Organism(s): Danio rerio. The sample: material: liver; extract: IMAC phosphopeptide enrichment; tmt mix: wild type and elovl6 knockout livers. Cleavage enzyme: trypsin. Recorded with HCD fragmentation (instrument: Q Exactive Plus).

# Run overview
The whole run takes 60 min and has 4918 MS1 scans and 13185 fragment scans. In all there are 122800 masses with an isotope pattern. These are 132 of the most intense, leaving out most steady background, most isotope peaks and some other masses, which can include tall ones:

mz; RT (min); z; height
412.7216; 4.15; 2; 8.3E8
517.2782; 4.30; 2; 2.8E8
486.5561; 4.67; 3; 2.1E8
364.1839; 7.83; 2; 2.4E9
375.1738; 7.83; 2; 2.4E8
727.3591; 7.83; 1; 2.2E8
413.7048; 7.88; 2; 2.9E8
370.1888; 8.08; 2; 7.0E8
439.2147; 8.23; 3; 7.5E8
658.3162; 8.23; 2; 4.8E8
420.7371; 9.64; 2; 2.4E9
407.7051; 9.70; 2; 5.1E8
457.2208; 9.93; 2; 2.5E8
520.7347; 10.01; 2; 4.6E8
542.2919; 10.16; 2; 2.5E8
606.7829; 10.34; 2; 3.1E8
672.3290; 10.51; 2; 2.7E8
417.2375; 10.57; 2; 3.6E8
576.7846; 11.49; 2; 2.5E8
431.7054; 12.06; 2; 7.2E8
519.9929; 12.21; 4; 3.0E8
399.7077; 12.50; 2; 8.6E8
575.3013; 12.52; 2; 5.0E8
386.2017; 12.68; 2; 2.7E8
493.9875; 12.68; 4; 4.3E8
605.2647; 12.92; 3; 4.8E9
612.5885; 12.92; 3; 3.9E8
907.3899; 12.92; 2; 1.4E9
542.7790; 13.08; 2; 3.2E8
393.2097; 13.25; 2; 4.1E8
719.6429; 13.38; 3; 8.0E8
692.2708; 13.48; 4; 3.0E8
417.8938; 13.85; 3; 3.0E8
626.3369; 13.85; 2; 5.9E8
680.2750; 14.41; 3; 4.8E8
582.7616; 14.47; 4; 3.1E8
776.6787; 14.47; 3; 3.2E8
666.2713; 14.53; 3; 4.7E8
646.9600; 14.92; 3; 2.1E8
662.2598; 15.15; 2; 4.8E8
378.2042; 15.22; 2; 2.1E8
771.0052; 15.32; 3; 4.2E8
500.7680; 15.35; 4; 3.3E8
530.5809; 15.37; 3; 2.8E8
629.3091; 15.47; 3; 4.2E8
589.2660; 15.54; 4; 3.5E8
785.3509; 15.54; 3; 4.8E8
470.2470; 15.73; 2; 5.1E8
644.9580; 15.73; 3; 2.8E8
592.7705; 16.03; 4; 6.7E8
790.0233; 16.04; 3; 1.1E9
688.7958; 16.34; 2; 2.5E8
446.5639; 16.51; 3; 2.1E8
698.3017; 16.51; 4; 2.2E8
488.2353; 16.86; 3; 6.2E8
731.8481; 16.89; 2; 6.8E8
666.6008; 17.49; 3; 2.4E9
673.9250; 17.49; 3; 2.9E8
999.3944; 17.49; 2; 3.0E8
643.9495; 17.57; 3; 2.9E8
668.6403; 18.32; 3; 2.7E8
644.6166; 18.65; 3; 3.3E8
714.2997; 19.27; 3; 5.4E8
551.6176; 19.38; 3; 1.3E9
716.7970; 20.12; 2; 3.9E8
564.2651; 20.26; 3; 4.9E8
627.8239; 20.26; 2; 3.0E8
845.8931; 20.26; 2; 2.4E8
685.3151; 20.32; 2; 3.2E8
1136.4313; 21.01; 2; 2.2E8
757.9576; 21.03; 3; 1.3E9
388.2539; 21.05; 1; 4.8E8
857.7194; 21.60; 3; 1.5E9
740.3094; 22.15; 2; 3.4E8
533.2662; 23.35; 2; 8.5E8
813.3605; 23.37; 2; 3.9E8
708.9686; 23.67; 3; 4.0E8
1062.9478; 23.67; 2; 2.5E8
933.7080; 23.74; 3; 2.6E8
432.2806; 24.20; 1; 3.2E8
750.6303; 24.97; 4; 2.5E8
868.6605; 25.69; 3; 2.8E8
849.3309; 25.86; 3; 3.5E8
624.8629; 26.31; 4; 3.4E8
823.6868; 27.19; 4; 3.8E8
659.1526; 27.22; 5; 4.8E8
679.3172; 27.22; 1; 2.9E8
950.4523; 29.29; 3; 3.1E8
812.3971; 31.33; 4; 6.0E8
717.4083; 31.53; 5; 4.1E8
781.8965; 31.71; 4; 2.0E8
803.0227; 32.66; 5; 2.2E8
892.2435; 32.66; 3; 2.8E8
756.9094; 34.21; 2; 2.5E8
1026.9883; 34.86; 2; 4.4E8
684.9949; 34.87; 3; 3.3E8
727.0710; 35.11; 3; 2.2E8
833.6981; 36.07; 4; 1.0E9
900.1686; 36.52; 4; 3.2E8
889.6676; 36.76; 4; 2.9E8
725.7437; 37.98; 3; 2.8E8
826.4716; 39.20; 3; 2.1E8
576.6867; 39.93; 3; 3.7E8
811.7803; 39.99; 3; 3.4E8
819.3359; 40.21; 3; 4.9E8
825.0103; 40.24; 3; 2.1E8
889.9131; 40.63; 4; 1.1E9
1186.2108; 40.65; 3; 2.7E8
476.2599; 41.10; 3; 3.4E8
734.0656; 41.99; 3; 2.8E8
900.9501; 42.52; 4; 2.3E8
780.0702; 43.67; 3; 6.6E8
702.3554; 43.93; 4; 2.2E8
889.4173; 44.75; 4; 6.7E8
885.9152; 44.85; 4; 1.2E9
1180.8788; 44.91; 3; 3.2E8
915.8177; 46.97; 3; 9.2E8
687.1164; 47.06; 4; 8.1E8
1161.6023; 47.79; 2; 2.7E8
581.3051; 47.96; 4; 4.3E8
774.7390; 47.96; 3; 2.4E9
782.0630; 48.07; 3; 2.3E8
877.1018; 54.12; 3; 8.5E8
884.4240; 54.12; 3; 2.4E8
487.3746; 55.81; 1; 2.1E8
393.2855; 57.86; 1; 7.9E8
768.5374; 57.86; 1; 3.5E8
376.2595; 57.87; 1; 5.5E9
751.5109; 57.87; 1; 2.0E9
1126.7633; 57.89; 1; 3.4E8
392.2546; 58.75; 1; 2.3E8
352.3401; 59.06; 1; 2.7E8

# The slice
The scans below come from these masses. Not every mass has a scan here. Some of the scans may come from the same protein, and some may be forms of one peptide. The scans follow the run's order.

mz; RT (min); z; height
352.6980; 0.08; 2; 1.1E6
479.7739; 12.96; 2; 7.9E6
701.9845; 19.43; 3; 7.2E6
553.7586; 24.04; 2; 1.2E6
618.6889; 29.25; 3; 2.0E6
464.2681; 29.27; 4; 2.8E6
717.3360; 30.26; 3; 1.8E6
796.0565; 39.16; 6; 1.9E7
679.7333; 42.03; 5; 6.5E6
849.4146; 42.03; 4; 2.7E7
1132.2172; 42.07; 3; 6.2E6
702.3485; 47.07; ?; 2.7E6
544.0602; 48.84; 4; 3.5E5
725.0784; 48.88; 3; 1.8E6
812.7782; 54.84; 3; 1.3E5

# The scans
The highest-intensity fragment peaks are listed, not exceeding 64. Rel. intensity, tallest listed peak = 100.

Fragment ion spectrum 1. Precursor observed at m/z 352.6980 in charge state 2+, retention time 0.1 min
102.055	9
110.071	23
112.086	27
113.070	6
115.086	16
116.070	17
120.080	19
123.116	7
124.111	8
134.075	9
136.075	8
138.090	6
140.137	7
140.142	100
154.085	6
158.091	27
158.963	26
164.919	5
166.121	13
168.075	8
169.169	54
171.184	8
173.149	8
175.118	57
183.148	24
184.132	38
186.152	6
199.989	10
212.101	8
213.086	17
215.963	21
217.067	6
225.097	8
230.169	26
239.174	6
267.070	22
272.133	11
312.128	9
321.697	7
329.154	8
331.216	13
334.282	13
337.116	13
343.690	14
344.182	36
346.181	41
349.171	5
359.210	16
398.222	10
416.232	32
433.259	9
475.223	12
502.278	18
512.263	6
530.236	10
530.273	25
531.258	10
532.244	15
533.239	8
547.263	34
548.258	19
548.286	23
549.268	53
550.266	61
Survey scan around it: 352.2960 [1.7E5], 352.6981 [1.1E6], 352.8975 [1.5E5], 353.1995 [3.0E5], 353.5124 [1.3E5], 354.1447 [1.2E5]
Putative IDs: no peptide assigned

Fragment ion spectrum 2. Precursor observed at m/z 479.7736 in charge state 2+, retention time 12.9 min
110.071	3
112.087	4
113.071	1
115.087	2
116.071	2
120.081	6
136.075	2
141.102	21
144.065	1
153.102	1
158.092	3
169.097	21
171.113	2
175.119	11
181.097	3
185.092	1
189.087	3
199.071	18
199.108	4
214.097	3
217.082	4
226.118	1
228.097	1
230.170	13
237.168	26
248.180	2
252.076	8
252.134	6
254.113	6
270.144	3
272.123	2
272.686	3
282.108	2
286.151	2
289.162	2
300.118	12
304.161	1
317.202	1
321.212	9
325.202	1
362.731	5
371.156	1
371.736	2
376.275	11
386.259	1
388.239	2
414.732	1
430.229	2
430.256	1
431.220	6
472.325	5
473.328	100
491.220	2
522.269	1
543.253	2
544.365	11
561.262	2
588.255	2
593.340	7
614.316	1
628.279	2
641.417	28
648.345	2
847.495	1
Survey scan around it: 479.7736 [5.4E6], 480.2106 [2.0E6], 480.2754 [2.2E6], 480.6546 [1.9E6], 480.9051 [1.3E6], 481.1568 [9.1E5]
Putative IDs: no reliable match

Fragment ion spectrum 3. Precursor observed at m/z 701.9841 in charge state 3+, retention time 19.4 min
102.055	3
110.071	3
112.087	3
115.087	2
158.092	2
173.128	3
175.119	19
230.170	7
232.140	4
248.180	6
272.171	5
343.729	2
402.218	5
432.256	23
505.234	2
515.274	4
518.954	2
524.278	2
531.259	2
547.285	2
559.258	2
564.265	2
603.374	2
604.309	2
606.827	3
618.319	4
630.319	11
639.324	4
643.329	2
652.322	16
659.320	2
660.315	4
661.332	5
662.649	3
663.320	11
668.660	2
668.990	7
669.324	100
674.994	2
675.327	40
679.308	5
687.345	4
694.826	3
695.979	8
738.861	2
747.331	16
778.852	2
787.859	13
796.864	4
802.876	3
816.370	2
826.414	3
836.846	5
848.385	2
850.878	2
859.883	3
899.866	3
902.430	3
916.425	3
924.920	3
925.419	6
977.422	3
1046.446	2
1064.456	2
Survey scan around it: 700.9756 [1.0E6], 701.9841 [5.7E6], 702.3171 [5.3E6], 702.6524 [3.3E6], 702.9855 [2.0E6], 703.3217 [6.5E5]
Putative IDs:
1. [+229.1629]-GDETDTESVRS[+79.9663]ADGSIR (confidence 98%)
From: Retinoblastoma-like protein 1 (rbl1, B3DI38)
Interpreted peaks:
102.055: imm(E)
112.087: imm(R-NH3)
158.092: y1-NH3
175.119: y1
230.170: cleaved tag
402.218: b2
432.256: y4
515.274: y10-H3PO4²⁺
531.259: b3
547.285: y5
564.265: y10²⁺
618.319: y6
630.319: y12-H3PO4²⁺
660.315: b10²⁺
669.324: p-H3PO4³⁺
679.308: y12²⁺
687.345: y7-H3PO4
694.826: b11-H3PO4²⁺
695.979: p-H2O³⁺
747.331: b5
787.859: b13-H3PO4²⁺
802.876: y15-H3PO4²⁺
816.370: b14-H3PO4²⁺
836.846: b13²⁺
848.385: b6
859.883: b15-H3PO4²⁺
899.866: b15-H2O²⁺
916.425: b16-H3PO4²⁺
977.422: b7
1046.446: b8-H2O
1064.456: b8

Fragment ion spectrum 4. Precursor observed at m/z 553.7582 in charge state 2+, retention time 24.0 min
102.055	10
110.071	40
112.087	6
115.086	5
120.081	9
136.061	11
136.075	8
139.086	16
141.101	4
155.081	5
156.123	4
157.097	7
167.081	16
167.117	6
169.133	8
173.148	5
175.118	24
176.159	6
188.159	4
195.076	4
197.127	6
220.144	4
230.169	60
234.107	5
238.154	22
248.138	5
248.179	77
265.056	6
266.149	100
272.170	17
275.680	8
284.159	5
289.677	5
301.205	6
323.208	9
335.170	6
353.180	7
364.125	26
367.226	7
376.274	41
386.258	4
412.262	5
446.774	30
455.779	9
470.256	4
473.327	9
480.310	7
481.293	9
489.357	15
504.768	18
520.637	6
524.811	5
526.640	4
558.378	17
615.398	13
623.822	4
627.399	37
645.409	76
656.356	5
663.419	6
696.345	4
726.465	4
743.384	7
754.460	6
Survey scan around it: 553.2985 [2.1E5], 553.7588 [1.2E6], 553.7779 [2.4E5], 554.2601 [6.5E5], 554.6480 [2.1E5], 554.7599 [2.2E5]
Putative IDs: unidentified

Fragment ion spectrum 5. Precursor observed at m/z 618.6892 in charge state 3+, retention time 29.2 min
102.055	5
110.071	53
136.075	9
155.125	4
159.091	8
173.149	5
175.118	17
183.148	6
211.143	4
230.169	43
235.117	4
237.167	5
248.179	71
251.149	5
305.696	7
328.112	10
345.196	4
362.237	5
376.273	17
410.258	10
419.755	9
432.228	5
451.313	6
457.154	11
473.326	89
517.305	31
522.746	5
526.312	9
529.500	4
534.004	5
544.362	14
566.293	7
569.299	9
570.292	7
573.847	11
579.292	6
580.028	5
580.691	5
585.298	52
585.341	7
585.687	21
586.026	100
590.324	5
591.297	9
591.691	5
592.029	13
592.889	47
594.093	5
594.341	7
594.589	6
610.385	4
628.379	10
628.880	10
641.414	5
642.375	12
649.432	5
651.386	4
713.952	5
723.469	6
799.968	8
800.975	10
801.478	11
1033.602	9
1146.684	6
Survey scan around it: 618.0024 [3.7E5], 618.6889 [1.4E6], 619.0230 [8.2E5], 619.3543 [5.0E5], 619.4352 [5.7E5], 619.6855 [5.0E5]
Putative IDs:
1. [+229.1629]-K[+229.1629]YS[+79.9663]VDLHPK[+229.1629] (confidence 99%)
From: Uncharacterized protein si:dkey-27h10.2 isoform X1 (si:dkey-27h10.2, A0A8M9Q8I1)
Interpreted peaks:
110.071: imm(H)
136.075: imm(Y)
230.169: cleaved tag
235.117: HP internal
237.167: y2²⁺
251.149: LH internal
305.696: y3²⁺
362.237: y4²⁺
376.273: y1
410.258: b3-H3PO4²⁺
419.755: y5²⁺
473.326: y2
517.305: b5-H3PO4²⁺
566.293: b5²⁺
573.847: b6-H3PO4²⁺
586.026: p-H3PO4³⁺
610.385: y3
642.375: b7-H3PO4²⁺
723.469: y4
1033.602: b5-H3PO4
1146.684: b6-H3PO4

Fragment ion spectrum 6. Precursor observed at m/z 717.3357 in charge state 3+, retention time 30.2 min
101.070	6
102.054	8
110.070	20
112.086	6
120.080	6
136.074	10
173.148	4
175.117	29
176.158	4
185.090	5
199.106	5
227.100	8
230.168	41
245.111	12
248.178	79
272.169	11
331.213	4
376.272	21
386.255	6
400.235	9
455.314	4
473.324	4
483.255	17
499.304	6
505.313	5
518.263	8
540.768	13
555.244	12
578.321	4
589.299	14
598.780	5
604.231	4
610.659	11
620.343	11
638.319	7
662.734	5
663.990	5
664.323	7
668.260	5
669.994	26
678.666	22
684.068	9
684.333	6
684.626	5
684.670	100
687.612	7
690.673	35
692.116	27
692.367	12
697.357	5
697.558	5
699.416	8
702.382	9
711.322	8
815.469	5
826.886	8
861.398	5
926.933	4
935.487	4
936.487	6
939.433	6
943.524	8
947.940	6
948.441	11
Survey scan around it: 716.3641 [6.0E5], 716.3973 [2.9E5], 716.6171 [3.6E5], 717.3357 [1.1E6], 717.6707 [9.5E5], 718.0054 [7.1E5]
Putative IDs: unassigned

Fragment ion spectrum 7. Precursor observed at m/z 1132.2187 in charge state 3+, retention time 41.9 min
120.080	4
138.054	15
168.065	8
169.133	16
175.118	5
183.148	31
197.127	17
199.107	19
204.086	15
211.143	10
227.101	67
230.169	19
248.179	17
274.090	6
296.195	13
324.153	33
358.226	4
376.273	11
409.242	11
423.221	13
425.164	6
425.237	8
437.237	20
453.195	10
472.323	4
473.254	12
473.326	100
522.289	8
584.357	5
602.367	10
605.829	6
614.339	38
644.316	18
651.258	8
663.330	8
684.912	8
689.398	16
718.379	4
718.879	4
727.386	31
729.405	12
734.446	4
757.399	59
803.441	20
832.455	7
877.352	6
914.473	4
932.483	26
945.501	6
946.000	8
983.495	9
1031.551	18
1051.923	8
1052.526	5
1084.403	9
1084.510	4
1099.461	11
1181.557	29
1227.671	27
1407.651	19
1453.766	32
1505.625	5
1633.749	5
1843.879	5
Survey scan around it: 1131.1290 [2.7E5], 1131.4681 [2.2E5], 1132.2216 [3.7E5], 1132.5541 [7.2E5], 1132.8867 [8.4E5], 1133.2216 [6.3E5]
Putative IDs:
1. [+229.1629]-QN[+0.9840]GNLPES[+79.9663]EPEPEPIPEPVVENSEPK[+229.1629] (confidence 85%)
From: Ribosome-binding protein 1b (rrbp1b, Q1LXR3)
Interpreted peaks:
169.133: PV-CO internal
183.148: LP-CO internal
197.127: PV internal
199.107: PE-CO internal
211.143: LP internal
227.101: PE internal
230.169: cleaved tag
296.195: PVV internal
324.153: PEP internal
358.226: b1
376.273: y1
423.221: PEPV internal
425.237: EPVV internal
437.237: PEPI internal
453.195: EPEP internal
473.254: b2
473.326: y2
522.289: PEPVV internal
584.357: y3-H2O
602.367: y3
605.829: y9-NH3²⁺
614.339: y9²⁺
644.316: b4
663.330: PEPEPI internal
689.398: y4
718.379: y11-H2O²⁺
718.879: y11-NH3²⁺
727.386: y11²⁺
729.405: a5
757.399: b5
803.441: y5
832.455: y13²⁺
914.473: y6-H2O
932.483: y6
945.501: y15²⁺
946.000: y15²⁺ iso1
983.495: b7
1031.551: y7
1181.557: b9-H3PO4
1227.671: y9
1407.651: b11-H3PO4
1453.766: y11
1505.625: b11
1633.749: b13-H3PO4
1843.879: b15-H3PO4

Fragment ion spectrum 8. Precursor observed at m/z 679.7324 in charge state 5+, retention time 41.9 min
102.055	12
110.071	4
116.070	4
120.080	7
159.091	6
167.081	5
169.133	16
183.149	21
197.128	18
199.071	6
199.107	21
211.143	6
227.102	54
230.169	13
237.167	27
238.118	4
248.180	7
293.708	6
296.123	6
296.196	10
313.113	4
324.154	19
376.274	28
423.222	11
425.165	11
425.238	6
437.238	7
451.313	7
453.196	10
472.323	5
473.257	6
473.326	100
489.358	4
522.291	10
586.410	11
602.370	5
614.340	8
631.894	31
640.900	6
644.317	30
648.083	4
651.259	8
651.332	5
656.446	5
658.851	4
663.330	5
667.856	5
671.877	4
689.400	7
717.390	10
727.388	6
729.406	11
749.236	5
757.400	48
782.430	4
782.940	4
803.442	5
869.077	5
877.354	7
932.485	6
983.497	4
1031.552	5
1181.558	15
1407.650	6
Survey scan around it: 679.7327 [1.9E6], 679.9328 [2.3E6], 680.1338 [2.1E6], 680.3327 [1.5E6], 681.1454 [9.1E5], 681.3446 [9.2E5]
The same neutral mass as scan 7, in a different charge state and at about the same time. Recurring here: that scan's y2, y3, y4, y5, y6, y7, y9²⁺ and y11²⁺.
Putative IDs:
1. [+229.1629]-QN[+0.9840]GNLPES[+79.9663]EPEPEPIPEPVVENSEPK[+229.1629] (confidence 85%)
From: Ribosome-binding protein 1b (rrbp1b, Q1LXR3)
Interpreted peaks:
102.055: imm(E)
169.133: PV-CO internal
183.149: LP-CO internal
197.128: PV internal
199.107: PE-CO internal
211.143: LP internal
227.102: PE internal
230.169: cleaved tag
237.167: y2²⁺
296.196: PVV internal
324.154: PEP internal
376.274: y1
423.222: PEPV internal
425.238: EPVV internal
437.238: PEPI internal
453.196: EPEP internal
473.257: b2
473.326: y2
522.291: PEPVV internal
602.370: y3
614.340: y9²⁺
644.317: b4
651.332: PEPVVE internal
663.330: PEPEPI internal
689.400: y4
727.388: y11²⁺
729.406: a5
749.236: PES[+79.9663]EPE internal
757.400: b5
803.442: y5
932.485: y6
983.497: b7
1031.552: y7
1181.558: b9-H3PO4
1407.650: b11-H3PO4

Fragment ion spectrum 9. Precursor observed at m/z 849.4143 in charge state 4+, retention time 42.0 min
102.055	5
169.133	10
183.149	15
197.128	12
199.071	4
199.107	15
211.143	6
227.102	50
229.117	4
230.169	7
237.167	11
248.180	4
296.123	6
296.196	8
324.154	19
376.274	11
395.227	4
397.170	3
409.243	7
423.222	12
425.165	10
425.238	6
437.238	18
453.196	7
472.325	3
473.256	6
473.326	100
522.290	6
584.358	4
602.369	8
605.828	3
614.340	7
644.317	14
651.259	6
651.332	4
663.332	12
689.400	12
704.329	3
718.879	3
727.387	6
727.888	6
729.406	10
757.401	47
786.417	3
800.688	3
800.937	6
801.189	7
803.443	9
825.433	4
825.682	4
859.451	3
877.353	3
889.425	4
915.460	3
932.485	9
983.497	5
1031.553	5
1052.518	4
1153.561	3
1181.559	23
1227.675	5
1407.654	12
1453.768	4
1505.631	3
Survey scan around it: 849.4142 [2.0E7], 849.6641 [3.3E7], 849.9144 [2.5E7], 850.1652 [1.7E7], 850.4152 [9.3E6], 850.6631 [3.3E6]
The same neutral mass as scan 8, at another charge and at about the same time. Recurring here: that scan's y2²⁺, y3, y4, y5, y6, y7, y9²⁺ and y11²⁺.
Putative IDs:
1. [+229.1629]-QN[+0.9840]GNLPES[+79.9663]EPEPEPIPEPVVENSEPK[+229.1629] (confidence 85%)
From: Ribosome-binding protein 1b (rrbp1b, Q1LXR3)
Interpreted peaks:
102.055: imm(E)
169.133: PV-CO internal
183.149: LP-CO internal
197.128: PV internal
199.107: PE-CO internal
211.143: LP internal
227.102: PE internal
229.117: VE internal
230.169: cleaved tag
237.167: y2²⁺
296.196: PVV internal
324.154: PEP internal
376.274: y1
423.222: PEPV internal
425.238: EPVV internal
437.238: PEPI internal
453.196: EPEP internal
473.256: b2
473.326: y2
522.290: PEPVV internal
584.358: y3-H2O
602.369: y3
605.828: y9-NH3²⁺
614.340: y9²⁺
644.317: b4
651.332: PEPVVE internal
663.332: PEPEPI internal
689.400: y4
718.879: y11-NH3²⁺
727.387: y11²⁺
727.888: y11²⁺ iso1
729.406: a5
757.401: b5
786.417: y5-NH3
803.443: y5
915.460: y6-NH3
932.485: y6
983.497: b7
1031.553: y7
1052.518: b8-H3PO4
1181.559: b9-H3PO4
1227.675: y9
1407.654: b11-H3PO4
1453.768: y11
1505.631: b11

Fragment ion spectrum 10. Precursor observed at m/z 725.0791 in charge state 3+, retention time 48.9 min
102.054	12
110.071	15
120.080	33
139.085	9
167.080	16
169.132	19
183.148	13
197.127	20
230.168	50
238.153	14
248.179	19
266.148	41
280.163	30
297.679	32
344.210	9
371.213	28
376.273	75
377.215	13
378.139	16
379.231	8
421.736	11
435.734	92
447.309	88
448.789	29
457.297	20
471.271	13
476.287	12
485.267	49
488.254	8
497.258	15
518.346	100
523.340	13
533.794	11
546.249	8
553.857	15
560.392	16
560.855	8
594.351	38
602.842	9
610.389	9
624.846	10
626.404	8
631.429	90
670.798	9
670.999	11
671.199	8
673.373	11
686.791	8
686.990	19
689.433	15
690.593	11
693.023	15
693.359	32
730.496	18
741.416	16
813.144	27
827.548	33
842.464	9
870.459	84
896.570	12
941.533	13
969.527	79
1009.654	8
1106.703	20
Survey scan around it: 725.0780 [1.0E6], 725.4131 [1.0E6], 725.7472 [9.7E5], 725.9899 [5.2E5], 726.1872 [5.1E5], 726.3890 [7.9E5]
Putative IDs:
1. [+229.1629]-NLHFEVPLS[+79.9663]PVIAAK[+229.1629] (confidence 99%)
From: Anaphase-promoting complex subunit 1 (anapc1, A0A2R8QA59)
Interpreted peaks:
102.054: imm(E)
110.071: imm(H)
120.080: imm(F)
169.132: VP-CO internal
197.127: VP internal
230.168: cleaved tag
297.679: b3²⁺
344.210: b1
371.213: b4²⁺
376.273: y1
378.139: PLS[+79.9663] internal
435.734: b5²⁺
447.309: y2
448.789: y7-H3PO4²⁺
457.297: b2
485.267: b6²⁺
518.346: y3
533.794: b7²⁺
553.857: y9-H3PO4²⁺
594.351: b3
602.842: y9²⁺
624.846: b9-H3PO4²⁺
631.429: y4
673.373: b10-H3PO4²⁺
730.496: y5
741.416: b4
827.548: y6
842.464: a5
870.459: b5
896.570: y7-H3PO4
941.533: a6
969.527: b6
1009.654: y8-H3PO4
1106.703: y9-H3PO4

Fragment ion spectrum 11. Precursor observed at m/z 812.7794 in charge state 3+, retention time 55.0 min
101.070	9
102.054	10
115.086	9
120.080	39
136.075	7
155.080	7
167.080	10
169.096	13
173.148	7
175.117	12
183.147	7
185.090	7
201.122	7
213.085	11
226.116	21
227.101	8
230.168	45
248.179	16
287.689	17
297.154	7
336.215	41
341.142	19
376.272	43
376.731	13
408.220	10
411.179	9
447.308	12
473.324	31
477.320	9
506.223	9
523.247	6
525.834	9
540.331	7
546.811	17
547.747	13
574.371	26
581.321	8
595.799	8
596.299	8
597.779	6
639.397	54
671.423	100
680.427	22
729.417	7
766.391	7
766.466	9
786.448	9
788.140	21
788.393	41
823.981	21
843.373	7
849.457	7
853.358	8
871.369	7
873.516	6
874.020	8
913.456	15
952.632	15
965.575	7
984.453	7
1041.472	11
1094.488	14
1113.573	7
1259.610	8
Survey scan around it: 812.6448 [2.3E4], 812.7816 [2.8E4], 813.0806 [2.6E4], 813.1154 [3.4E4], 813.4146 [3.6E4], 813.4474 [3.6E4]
Putative IDs:
1. [+229.1629]-VAAS[+79.9663]VPENLSLFLDPPTK[+229.1629] (confidence 90%)
From: Si:dkeyp-89d7.2 (smap2, Q1LXU3)
Interpreted peaks:
102.054: imm(E)
120.080: imm(F)
230.168: cleaved tag
287.689: y3²⁺
336.215: y4²⁺
341.142: PEN internal
376.272: y1
477.320: y2
540.331: b4-H3PO4
574.371: y3
639.397: b5-H3PO4
671.423: y4
786.448: y5
1259.610: b10-H2O

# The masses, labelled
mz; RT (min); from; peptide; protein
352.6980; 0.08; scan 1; unknown; -
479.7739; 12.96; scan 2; unknown; -
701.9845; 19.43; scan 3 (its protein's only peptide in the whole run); [+229.1629]-GDETDTESVRS[+79.9663]ADGSIR; rbl1 (rests on one peptide)
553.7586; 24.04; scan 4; unknown; -
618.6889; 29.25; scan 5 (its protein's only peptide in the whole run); [+229.1629]-K[+229.1629]YS[+79.9663]VDLHPK[+229.1629]; si:dkey-27h10.2 (rests on one peptide)
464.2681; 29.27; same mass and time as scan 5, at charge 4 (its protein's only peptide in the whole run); [+229.1629]-K[+229.1629]YS[+79.9663]VDLHPK[+229.1629]; si:dkey-27h10.2 (rests on one peptide)
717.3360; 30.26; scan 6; unknown; -
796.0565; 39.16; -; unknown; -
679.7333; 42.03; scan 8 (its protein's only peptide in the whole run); [+229.1629]-QN[+0.9840]GNLPES[+79.9663]EPEPEPIPEPVVENSEPK[+229.1629]; rrbp1b (rests on one peptide)
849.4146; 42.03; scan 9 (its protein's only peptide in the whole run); [+229.1629]-QN[+0.9840]GNLPES[+79.9663]EPEPEPIPEPVVENSEPK[+229.1629]; rrbp1b (rests on one peptide)
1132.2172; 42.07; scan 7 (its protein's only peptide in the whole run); [+229.1629]-QN[+0.9840]GNLPES[+79.9663]EPEPEPIPEPVVENSEPK[+229.1629]; rrbp1b (rests on one peptide)
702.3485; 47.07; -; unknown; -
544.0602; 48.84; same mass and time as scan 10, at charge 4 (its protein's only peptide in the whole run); [+229.1629]-NLHFEVPLS[+79.9663]PVIAAK[+229.1629]; anapc1 (rests on one peptide)
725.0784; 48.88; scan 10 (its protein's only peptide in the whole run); [+229.1629]-NLHFEVPLS[+79.9663]PVIAAK[+229.1629]; anapc1 (rests on one peptide)
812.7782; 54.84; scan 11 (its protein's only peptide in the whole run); [+229.1629]-VAAS[+79.9663]VPENLSLFLDPPTK[+229.1629]; smap2 (rests on one peptide)